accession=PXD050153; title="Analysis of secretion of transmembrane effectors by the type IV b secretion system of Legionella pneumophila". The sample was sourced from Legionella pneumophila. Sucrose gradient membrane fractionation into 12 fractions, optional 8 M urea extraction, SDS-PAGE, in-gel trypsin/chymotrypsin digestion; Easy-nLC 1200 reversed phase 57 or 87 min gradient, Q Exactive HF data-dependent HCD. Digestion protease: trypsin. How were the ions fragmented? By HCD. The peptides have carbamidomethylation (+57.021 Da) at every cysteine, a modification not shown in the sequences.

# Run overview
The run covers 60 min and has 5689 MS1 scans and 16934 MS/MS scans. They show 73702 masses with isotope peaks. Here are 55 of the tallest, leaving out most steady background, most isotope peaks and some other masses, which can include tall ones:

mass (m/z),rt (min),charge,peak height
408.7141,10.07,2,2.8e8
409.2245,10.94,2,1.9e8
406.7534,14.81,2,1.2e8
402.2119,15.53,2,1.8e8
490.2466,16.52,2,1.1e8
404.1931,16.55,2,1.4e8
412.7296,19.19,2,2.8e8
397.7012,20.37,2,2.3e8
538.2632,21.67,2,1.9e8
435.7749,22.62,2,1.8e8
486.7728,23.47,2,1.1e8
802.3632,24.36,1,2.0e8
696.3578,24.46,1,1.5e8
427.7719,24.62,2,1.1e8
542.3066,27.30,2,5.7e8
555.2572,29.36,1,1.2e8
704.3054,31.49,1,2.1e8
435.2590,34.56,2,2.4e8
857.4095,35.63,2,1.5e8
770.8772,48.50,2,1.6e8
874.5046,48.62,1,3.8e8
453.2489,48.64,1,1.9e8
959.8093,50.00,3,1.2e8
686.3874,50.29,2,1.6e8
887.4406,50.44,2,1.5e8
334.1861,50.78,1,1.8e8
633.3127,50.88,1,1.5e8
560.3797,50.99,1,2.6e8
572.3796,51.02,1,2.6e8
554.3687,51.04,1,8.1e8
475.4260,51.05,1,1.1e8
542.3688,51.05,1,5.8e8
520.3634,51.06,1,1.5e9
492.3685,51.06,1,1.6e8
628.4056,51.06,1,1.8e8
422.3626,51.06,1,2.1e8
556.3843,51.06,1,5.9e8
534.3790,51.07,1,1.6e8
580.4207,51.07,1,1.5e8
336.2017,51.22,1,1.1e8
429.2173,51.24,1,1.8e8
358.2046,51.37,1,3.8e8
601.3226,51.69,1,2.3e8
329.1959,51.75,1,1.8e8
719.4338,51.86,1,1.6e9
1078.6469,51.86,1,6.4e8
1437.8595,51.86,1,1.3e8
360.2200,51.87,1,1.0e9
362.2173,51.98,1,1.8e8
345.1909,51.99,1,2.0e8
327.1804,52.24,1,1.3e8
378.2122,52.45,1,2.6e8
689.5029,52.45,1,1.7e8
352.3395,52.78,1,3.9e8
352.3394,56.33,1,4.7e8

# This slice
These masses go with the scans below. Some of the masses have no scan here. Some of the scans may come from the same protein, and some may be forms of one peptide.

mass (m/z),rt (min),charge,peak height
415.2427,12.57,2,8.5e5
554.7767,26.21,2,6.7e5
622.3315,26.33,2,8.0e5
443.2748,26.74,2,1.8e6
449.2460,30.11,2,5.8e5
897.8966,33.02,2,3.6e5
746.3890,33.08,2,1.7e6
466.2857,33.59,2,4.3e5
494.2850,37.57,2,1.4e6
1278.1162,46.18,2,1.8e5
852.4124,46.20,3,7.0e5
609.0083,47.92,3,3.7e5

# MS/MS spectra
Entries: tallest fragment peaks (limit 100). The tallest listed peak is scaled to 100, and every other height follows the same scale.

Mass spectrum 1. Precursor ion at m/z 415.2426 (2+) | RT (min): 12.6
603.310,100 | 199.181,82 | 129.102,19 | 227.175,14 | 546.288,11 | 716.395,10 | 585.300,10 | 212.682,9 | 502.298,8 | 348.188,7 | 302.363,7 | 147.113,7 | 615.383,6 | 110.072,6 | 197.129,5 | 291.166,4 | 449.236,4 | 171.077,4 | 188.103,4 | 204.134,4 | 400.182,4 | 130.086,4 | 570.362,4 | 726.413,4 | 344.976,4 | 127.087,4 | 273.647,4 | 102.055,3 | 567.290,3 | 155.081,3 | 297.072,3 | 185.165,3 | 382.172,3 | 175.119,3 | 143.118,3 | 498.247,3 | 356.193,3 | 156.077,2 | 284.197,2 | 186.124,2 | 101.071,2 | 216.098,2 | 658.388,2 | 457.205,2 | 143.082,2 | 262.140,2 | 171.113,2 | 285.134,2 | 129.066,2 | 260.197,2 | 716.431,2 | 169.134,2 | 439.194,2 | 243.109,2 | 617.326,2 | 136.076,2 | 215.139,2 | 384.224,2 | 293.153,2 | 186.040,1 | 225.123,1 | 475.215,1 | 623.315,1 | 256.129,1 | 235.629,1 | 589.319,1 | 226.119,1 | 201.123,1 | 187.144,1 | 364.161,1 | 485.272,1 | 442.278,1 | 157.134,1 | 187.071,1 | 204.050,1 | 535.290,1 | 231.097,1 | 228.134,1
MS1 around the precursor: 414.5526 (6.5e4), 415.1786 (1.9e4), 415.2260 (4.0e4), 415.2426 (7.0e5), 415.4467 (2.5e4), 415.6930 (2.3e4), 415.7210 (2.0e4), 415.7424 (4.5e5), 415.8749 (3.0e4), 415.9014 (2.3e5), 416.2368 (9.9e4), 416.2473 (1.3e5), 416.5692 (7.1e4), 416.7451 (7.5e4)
Candidate peptides:
- LIGPTGSGK: 0.99
Source protein: ATP-dependent Clp protease ATP-binding subunit ClpX (clpX, Q5ZUE0)
Ions assigned:
ion	m/z
internal GP-CO	127.087
y1-H2O	129.102
y1-NH3	130.086
internal IG-CO	143.118
y1	147.113
internal GP	155.081
internal IG	171.113
y2-H2O	186.124
a2	199.181
y2	204.134
y5^2	225.123
b2	227.175
internal GPT	256.129
y6^2	273.647
b3	284.197
y3	291.166
y7-H2O^2	293.153
y4	348.188
internal PTGSG	400.182
y5	449.236
y6	546.288
y7-H2O	585.300
y7	603.310
y8	716.395

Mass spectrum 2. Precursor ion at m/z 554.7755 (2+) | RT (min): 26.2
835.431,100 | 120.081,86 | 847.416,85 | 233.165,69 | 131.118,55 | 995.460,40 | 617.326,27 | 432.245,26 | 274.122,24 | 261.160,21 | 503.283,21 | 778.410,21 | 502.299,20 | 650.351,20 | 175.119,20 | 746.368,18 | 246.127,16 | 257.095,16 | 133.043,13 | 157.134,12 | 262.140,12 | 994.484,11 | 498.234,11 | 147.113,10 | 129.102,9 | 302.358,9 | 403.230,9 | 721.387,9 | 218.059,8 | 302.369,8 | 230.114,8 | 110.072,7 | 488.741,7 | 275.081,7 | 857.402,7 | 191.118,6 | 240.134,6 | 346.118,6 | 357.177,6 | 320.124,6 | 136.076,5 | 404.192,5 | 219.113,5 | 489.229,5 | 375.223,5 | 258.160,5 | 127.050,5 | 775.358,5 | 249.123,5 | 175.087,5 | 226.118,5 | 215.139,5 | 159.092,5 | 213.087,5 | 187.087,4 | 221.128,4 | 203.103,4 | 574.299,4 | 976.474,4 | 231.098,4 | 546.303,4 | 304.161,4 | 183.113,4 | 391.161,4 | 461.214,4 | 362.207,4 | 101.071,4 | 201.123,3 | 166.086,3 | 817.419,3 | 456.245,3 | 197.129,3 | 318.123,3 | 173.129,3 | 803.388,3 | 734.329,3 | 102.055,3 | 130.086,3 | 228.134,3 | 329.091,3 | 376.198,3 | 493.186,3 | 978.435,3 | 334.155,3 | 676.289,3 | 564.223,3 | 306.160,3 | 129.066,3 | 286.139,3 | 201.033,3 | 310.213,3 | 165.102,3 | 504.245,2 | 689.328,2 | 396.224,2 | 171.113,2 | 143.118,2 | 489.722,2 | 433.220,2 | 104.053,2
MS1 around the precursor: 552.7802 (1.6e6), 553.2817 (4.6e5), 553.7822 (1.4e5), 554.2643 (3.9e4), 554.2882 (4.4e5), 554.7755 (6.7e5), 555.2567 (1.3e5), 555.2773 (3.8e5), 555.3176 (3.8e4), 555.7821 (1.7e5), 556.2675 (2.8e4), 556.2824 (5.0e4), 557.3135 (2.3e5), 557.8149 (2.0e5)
Candidate peptides:
- ICGGAFAGLDK: 0.99
Source protein: ATP-dependent Clp protease ATP-binding subunit ClpX (clpX, Q5ZUE0)
Ions assigned:
ion	m/z
internal GA-CO	101.071
immonium F	120.081
internal GA	129.066
y1-H2O	129.102
y1-NH3	130.086
immonium C(cam)	133.043
internal GL-CO	143.118
y1	147.113
internal GL	171.113
internal AF-CO	191.118
internal CG	218.059
internal AF	219.113
a2	246.127
y2	262.140
b2	274.122
internal CGG	275.081
internal GLD	286.139
internal CGGA	346.118
internal AGLD	357.177
y3	375.223
y4	432.245
y10-H2O^2	489.229
y10-NH3^2	489.722
y10^2	498.234
y5	503.283
y6	650.351
y7	721.387
b8	734.329
y8	778.410
y9-H2O	817.419
y9	835.431
b9	847.416
y10-NH3	978.435
y10	995.460

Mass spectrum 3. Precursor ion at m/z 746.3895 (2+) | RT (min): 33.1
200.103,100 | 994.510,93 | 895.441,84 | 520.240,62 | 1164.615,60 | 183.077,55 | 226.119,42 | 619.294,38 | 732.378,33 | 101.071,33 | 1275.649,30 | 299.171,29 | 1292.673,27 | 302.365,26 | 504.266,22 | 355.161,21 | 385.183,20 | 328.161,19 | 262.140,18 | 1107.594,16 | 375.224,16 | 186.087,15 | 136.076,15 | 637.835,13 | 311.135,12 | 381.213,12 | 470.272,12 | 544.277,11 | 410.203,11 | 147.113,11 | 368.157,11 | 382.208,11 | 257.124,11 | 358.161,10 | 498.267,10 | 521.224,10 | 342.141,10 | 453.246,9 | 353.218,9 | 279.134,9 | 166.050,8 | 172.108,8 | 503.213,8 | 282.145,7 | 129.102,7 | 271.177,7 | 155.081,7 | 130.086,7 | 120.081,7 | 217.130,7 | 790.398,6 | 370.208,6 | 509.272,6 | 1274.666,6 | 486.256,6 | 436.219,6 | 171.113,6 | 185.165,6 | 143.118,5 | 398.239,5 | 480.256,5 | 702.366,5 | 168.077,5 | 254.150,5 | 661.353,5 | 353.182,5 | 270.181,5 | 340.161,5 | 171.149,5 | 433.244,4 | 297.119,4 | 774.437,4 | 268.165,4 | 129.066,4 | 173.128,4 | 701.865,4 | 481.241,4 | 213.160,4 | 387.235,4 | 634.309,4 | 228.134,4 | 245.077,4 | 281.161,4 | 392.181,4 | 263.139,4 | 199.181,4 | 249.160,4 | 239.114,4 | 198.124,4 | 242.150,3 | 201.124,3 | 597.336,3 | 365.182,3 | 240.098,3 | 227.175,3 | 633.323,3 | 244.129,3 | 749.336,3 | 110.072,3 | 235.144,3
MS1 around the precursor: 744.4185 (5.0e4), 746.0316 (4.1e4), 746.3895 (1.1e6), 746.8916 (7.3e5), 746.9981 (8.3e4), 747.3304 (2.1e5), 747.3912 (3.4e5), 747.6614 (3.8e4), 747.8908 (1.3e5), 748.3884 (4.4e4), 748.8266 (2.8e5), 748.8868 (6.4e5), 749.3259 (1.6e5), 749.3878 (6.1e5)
Candidate peptides:
- AQQGIVYIDEIDK: 0.99
Source protein: ATP-dependent Clp protease ATP-binding subunit ClpX (clpX, Q5ZUE0)
Ions assigned:
ion	m/z
immonium Q	101.071
y1-H2O	129.102
y1-NH3	130.086
immonium Y	136.076
internal GI-CO	143.118
y1	147.113
internal GI	171.113
a2	172.108
b2-NH3	183.077
internal IV-CO	185.165
internal QG	186.087
b2	200.103
internal IV	213.160
internal VY-CO	235.144
y2-H2O	244.129
internal DE	245.077
internal QQ	257.124
y2	262.140
internal VY	263.139
internal GIV	270.181
internal QGI	299.171
b3-NH3	311.135
b3	328.161
internal IDE	358.161
b4-NH3	368.157
y3	375.224
b4	385.183
internal YID	392.181
internal QGIV	398.239
internal GIVY	433.244
a5	470.272
b5-H2O	480.256
b5-NH3	481.241
y4-H2O	486.256
b5	498.267
y4	504.266
internal YIDE	521.224
b6	597.336
y5	619.294
y11-H2O^2	637.835
y12-H2O^2	701.865
y12-H2O^2 M+1	702.366
y6	732.378
y7	895.441
y8	994.510
y9	1107.594
y10	1164.615
y11-H2O	1274.666
y11-NH3	1275.649
y11	1292.673

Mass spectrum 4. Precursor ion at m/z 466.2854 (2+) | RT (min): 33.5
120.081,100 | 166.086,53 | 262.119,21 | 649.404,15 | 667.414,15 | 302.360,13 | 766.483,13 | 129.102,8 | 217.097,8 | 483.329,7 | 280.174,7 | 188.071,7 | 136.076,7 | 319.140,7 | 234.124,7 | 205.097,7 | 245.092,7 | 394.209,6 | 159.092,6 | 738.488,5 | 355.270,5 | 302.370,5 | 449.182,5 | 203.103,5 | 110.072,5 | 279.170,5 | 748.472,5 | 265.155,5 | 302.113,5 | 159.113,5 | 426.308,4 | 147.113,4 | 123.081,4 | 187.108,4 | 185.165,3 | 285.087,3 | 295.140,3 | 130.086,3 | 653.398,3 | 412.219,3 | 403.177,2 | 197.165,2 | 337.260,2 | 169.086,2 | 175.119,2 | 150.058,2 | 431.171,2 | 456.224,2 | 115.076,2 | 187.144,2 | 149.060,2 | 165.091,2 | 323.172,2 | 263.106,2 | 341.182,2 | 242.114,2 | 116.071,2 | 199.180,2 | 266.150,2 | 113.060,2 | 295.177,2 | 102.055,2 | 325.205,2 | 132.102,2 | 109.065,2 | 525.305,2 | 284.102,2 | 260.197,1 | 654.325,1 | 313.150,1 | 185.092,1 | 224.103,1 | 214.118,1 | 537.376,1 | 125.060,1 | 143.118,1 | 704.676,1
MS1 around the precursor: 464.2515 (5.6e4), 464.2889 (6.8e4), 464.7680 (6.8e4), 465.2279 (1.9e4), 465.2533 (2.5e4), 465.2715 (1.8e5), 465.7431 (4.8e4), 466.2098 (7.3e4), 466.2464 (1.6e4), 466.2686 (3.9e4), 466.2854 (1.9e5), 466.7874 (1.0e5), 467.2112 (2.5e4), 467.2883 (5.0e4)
Candidate peptides:
- KLIAGPSVF: 0.98
Source protein: ATP-dependent Clp protease ATP-binding subunit ClpX (clpX, Q5ZUE0)
Ions assigned:
ion	m/z
immonium F	120.081
internal SV-CO	159.113
y1	166.086
internal PS	185.092
internal SV	187.108
internal GPS-H2O	224.103
internal GPS	242.114
y2	265.155
internal AGPS	313.150
b7-H2O^2	325.205
b3-H2O	337.260
internal GPSV	341.182
b3	355.270
b4	426.308
b5	483.329
b7-H2O	649.404
b7	667.414
a8	738.488
b8-H2O	748.472
b8	766.483

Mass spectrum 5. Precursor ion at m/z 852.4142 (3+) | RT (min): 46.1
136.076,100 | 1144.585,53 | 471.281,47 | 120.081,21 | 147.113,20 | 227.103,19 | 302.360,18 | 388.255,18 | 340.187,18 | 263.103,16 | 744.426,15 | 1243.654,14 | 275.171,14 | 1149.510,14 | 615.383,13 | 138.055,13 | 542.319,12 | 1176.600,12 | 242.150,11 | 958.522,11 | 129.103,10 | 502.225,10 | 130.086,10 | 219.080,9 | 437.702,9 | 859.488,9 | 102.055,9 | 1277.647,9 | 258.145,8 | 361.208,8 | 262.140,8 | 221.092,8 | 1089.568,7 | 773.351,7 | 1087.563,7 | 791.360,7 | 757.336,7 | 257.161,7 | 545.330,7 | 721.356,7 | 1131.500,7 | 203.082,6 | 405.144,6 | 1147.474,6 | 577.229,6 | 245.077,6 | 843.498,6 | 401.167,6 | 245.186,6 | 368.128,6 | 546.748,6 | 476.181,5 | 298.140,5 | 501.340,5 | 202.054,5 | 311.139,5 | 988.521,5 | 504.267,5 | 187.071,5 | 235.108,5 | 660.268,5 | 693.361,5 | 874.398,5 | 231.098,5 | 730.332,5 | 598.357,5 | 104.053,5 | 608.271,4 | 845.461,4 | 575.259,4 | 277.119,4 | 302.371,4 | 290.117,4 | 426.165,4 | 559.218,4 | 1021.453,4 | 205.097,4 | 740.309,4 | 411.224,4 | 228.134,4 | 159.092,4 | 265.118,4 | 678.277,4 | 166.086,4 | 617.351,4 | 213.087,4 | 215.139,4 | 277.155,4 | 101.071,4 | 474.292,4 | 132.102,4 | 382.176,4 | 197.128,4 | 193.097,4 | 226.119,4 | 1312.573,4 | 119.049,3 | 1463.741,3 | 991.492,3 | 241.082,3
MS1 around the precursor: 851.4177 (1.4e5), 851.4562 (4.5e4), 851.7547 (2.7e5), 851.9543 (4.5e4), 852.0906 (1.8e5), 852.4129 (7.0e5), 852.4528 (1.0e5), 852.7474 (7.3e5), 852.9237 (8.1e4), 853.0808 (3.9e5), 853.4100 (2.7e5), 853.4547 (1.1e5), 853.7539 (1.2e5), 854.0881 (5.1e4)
Candidate peptides:
- AM(ox)ADATTLTEAGYVGEDVENIIQK: 0.99
Source protein: ATP-dependent Clp protease ATP-binding subunit ClpX (clpX, Q5ZUE0)
Ions assigned:
ion	m/z
immonium Q	101.071
immonium E	102.055
immonium M	104.053
y1-H2O	129.103
y1-NH3	130.086
immonium Y	136.076
y1	147.113
internal AD	187.071
internal GY-CO	193.097
internal TL-H2O	197.128
internal TE-H2O	213.087
internal TL	215.139
b2	219.080
internal GY	221.092
b3-CH4SO	226.119
internal NI	228.134
internal TE	231.098
internal IQ	242.150
internal ED	245.077
y2-H2O	257.161
y2-NH3	258.145
y2	275.171
b3	290.117
y3	388.255
internal VGED	401.167
b4	405.144
b5	476.181
y4	501.340
b6-H2O	559.218
b6	577.229
y5-NH3	598.357
y5	615.383
b7-H2O	660.268
b7	678.277
y6	744.426
b8-H2O	773.351
b8	791.360
y7	843.498
b9-H2O	874.398
y8	958.522
b10	1021.453
y9	1087.563
b12-H2O	1131.500
y10	1144.585
b12	1149.510
y11	1243.654
b13	1312.573
y13	1463.741

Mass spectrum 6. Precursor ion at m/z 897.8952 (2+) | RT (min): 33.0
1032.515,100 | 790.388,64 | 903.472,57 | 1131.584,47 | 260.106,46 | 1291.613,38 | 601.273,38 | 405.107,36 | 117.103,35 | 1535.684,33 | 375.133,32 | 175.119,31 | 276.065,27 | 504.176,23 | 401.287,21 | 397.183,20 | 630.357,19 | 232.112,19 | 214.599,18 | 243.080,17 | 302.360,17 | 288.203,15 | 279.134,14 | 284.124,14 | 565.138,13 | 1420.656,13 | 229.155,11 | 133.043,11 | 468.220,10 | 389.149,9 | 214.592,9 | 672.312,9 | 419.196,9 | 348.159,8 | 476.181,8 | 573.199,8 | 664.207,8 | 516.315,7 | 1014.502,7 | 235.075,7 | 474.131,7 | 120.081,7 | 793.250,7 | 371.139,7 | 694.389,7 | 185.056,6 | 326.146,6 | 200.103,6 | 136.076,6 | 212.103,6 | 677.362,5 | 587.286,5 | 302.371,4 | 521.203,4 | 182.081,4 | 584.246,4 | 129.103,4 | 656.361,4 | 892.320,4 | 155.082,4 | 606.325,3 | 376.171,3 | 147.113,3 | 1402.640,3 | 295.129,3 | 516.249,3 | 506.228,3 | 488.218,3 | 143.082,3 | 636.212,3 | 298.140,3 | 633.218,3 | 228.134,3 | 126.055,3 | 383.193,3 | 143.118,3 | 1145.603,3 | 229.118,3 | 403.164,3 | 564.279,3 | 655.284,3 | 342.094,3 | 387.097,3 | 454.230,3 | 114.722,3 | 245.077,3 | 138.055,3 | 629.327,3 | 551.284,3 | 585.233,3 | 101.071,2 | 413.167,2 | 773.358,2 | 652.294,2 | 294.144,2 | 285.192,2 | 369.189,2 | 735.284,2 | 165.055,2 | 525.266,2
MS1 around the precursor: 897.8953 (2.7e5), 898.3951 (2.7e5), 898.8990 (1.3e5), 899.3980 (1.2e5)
Candidate peptides:
- VCDECVELCNDIIR: 0.99
Source protein: ATP-dependent Clp protease ATP-binding subunit ClpX (clpX, Q5ZUE0)
Ions assigned:
ion	m/z
immonium C(cam)	133.043
y1	175.119
internal VE	229.118
a2	232.112
internal DE	245.077
b2	260.106
internal CD	276.065
y2	288.203
internal ECV-H2O	371.139
b3	375.133
internal CDE-H2O	387.097
internal ECV	389.149
y3	401.287
internal ELC	403.164
internal CDE	405.107
a4	476.181
b4	504.176
y4	516.315
internal CDEC	565.138
y5	630.357
a5	636.212
b5	664.207
y6-NH3	773.358
y6	790.388
b7	892.320
y7	903.472
y8-H2O	1014.502
y8	1032.515
y9	1131.584
y10	1291.613
y11-H2O	1402.640
y11	1420.656
y12	1535.684

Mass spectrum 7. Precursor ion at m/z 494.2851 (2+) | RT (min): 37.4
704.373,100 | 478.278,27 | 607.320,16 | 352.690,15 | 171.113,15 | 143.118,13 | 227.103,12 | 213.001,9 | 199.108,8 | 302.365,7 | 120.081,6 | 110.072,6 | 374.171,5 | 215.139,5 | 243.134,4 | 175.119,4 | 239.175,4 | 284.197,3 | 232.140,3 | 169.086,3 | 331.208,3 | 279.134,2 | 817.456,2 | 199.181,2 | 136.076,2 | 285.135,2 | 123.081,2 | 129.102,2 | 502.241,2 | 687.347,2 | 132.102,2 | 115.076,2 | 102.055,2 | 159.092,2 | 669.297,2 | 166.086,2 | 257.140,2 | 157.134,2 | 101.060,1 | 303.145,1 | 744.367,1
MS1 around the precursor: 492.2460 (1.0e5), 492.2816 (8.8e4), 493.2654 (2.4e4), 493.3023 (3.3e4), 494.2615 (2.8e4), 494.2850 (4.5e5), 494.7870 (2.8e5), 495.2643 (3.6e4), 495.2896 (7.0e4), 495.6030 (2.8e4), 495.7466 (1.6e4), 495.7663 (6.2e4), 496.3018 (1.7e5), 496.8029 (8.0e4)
Candidate peptides:
- GLIPEFVGR: 0.99
Source protein: ATP-dependent Clp protease ATP-binding subunit ClpX (clpX, Q5ZUE0)
Ions assigned:
ion	m/z
immonium E	102.055
immonium F	120.081
a2	143.118
b2	171.113
y1	175.119
internal PE-CO	199.108
internal PE	227.103
y2	232.140
b3	284.197
y3	331.208
y6^2	352.690
internal PEF	374.171
y4	478.278
y5	607.320
y6-NH3	687.347
y6	704.373
y7	817.456

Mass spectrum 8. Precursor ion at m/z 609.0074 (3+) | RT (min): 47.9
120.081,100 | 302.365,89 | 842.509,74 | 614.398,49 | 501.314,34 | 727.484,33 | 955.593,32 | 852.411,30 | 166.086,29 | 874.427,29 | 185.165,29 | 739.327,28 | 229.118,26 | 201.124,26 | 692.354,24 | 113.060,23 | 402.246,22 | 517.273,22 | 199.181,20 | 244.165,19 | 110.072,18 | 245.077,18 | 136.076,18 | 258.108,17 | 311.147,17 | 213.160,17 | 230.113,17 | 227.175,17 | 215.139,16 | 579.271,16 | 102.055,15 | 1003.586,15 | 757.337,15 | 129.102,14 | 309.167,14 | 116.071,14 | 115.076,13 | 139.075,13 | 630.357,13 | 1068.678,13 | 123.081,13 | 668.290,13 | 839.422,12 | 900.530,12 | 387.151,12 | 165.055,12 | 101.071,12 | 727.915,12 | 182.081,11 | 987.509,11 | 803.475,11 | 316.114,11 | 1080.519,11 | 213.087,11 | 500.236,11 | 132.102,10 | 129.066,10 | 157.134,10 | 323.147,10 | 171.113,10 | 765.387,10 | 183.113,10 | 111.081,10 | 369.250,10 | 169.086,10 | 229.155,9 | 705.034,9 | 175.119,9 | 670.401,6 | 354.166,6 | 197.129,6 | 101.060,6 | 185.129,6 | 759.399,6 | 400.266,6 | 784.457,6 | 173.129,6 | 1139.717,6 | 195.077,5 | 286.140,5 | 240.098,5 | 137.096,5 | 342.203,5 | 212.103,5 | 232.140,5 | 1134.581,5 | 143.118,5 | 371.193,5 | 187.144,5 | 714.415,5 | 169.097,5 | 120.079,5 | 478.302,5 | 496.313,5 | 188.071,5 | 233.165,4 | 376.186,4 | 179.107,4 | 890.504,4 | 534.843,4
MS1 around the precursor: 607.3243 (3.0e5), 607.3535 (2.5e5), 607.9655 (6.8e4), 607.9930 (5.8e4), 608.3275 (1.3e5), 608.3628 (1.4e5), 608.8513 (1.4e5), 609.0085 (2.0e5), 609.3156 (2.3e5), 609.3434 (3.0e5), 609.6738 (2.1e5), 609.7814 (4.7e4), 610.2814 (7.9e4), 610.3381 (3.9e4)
Candidate peptides:
- QELDEAALIDILTRPK: 0.99
Source protein: ATP-dependent Clp protease ATP-binding subunit ClpX (clpX, Q5ZUE0)
Ions assigned:
ion	m/z
a1	101.071
immonium E	102.055
y1-H2O	129.102
a2	230.113
b2-H2O	240.098
y2	244.165
b2	258.108
internal DEA	316.114
internal LID	342.203
b3-NH3	354.166
internal AALI	369.250
b3	371.193
internal DEAA	387.151
y3	400.266
y8^2	478.302
y4	501.314
y9^2	534.843
y5	614.398
b6-H2O	668.290
y12^2	670.401
y6	727.484
y13^2	727.915
b7-H2O	739.327
b7	757.337
y14^2	784.457
y7	842.509
b8-H2O	852.411
y8	955.593
y9	1068.678
b10-H2O	1080.519
y10	1139.717

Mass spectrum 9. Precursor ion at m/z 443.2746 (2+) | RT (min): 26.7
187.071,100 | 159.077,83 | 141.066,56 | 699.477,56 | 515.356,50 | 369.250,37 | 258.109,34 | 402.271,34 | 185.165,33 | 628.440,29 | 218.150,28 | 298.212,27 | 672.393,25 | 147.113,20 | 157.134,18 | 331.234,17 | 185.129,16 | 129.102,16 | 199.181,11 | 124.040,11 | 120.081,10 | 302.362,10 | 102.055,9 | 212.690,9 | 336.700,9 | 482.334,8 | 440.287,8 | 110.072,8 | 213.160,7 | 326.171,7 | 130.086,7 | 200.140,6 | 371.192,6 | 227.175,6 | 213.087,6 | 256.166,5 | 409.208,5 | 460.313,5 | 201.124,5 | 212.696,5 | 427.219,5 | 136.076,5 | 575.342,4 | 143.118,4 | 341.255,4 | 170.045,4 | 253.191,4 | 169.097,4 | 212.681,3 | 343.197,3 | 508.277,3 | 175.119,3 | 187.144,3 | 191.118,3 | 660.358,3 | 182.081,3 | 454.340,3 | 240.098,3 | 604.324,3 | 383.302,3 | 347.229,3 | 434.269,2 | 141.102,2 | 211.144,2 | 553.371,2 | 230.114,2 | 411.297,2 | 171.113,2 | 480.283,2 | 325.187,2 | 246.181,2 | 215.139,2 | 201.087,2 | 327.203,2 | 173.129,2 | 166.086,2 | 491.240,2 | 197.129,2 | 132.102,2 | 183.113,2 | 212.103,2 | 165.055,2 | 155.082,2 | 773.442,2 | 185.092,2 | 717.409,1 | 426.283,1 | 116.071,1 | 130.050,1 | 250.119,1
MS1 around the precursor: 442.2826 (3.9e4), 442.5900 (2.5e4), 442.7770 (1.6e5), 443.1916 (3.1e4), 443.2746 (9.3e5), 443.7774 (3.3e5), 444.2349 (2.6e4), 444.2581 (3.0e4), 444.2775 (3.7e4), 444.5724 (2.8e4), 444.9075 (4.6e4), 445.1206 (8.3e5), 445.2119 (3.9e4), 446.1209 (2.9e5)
Candidate peptides:
- GEALIAIAK: 0.99
Source protein: ATP-dependent Clp protease ATP-binding subunit ClpX (clpX, Q5ZUE0)
Ions assigned:
ion	m/z
immonium E	102.055
y1-H2O	129.102
y1-NH3	130.086
y1	147.113
internal AL-CO	157.134
a2	159.077
internal AL	185.129
b2	187.071
internal LI-CO	199.181
y2-H2O	200.140
internal EA	201.087
y2-NH3	201.124
y2	218.150
internal LI	227.175
a3	230.114
b3-H2O	240.098
internal AIA	256.166
b3	258.109
internal ALI	298.212
y3	331.234
a4	343.197
internal ALIA	369.250
b4	371.192
y4	402.271
internal LIAI	411.297
prec-H2O^2	434.269
y5	515.356
y6	628.440
y7	699.477

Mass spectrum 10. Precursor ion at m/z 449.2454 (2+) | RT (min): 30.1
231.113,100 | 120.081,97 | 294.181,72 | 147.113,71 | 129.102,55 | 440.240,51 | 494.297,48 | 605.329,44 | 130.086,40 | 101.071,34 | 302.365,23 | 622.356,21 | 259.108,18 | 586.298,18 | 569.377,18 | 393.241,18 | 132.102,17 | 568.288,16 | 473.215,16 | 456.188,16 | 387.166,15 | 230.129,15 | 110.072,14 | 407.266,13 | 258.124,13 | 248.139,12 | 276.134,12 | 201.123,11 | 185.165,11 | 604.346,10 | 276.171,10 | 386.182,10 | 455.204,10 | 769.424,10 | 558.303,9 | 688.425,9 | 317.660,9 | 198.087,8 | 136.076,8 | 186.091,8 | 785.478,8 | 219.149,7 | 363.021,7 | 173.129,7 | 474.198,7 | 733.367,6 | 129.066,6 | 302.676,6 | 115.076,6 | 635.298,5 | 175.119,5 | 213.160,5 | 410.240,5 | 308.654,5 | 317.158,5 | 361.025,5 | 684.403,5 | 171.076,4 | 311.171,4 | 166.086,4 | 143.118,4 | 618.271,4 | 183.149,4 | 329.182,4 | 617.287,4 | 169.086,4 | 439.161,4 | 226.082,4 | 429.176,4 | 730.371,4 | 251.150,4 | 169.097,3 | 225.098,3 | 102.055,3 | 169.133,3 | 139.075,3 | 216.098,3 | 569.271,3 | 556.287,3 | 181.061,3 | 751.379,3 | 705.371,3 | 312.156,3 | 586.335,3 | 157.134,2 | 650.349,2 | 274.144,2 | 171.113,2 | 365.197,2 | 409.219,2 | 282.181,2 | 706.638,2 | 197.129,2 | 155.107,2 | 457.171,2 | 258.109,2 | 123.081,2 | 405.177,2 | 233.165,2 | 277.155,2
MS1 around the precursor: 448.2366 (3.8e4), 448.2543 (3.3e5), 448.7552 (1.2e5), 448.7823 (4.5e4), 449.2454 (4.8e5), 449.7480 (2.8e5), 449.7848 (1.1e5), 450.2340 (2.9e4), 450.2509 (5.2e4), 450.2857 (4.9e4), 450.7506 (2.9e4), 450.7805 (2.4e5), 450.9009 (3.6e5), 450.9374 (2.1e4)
Candidate peptides:
- QFQSLFK: 0.99
Source protein: ATP-dependent Clp protease ATP-binding subunit ClpX (clpX, Q5ZUE0)
Ions assigned:
ion	m/z
a1	101.071
immonium F	120.081
y1-H2O	129.102
y1-NH3	130.086
y1	147.113
internal SL-CO	173.129
internal QS-H2O	198.087
internal SL	201.123
internal QS	216.098
a2	248.139
b2-H2O	258.124
b2-NH3	259.108
b2	276.134
y2-H2O	276.171
y2-NH3	277.155
y2	294.181
y5-H2O^2	302.676
internal QSL-H2O	311.171
internal QSL	329.182
b3-H2O	386.182
b3-NH3	387.166
y3	407.266
prec-H2O^2	440.240
b4-H2O	473.215
b4-NH3	474.198
y4	494.297
b5-H2O	586.298
y5-H2O	604.346
y5-NH3	605.329
y5	622.356
b6-H2O	733.367
b6	751.379
y6	769.424

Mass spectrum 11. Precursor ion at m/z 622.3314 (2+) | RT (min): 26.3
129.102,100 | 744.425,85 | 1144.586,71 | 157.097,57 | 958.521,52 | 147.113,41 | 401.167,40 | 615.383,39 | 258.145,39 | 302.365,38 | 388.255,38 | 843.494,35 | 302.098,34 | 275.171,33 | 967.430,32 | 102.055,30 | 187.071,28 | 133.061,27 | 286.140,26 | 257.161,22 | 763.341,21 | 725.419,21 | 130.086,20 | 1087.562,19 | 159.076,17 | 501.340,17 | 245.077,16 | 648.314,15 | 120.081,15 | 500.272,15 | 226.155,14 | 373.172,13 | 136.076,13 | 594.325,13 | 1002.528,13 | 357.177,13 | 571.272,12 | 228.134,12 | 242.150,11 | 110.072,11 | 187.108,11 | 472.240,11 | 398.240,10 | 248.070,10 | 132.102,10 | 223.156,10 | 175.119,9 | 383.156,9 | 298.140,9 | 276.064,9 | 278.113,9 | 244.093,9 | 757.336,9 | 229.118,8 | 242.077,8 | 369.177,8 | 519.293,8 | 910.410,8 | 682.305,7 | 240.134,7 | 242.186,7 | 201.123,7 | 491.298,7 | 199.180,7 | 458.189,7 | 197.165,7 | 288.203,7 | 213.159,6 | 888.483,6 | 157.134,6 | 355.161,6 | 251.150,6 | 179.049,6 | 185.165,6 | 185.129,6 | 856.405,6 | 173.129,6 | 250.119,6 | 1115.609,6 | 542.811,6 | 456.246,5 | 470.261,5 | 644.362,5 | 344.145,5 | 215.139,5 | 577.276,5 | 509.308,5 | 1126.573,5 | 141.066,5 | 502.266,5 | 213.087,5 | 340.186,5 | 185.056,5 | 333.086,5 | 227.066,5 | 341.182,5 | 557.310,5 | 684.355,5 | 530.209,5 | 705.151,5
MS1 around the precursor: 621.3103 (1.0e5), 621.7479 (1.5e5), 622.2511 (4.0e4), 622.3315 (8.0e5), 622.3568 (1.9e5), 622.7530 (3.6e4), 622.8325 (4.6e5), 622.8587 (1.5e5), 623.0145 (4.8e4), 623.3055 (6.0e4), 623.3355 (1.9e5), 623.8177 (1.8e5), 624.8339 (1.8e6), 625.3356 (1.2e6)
Compared with scan 5, the neutral mass is about 1311.57 Da lighter. The peaks in common include scan 5's y3, y4, y5, y6, y7, y8, y9 and y10.
Candidate peptides:
- VGEDVENIIQK: 0.99
Source protein: ATP-dependent Clp protease ATP-binding subunit ClpX (clpX, Q5ZUE0)
Ions assigned:
ion	m/z
immonium E	102.055
a2	129.102
y1-NH3	130.086
y1	147.113
b2	157.097
internal GE-CO	159.076
internal GE	187.071
internal VE-CO	201.123
internal ED-H2O	227.066
internal NI	228.134
internal VE	229.118
internal IQ	242.150
internal EN	244.093
internal ED	245.077
y2-H2O	257.161
a3	258.145
y2	275.171
b3	286.140
internal GED	302.098
internal EDV	344.145
internal ENI	357.177
a4	373.172
b4-H2O	383.156
y3	388.255
b4	401.167
internal VENI	456.246
internal DVEN	458.189
internal ENII	470.261
y4	501.340
y5	615.383
y6	744.425
y7	843.494
b8	856.405
y8	958.521
y9	1087.562
y10-H2O	1126.573
y10	1144.586

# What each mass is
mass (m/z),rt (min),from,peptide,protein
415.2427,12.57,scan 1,LIGPTGSGK,clpX
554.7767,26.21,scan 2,ICGGAFAGLDK,clpX
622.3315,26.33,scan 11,VGEDVENIIQK,clpX
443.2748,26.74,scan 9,GEALIAIAK,clpX
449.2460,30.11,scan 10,QFQSLFK,clpX
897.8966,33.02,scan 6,VCDECVELCNDIIR,clpX
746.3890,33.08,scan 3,AQQGIVYIDEIDK,clpX
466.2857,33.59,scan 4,KLIAGPSVF,clpX
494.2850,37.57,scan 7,GLIPEFVGR,clpX
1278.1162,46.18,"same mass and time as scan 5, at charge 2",AM(ox)ADATTLTEAGYVGEDVENIIQK,clpX
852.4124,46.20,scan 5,AM(ox)ADATTLTEAGYVGEDVENIIQK,clpX
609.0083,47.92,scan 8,QELDEAALIDILTRPK,clpX

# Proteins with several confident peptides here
- Scans 1, 2, 3, 4, 5, 6, 7, 8, 9, 10 and 11: 11 peptides of ATP-dependent Clp protease ATP-binding subunit ClpX (clpX, Q5ZUE0). These scans cover residues 27-49, 115-123, 139-162, 174-186, 244-254, 297-305, 313-328, 334-340 and 350-358 of its 424 residues.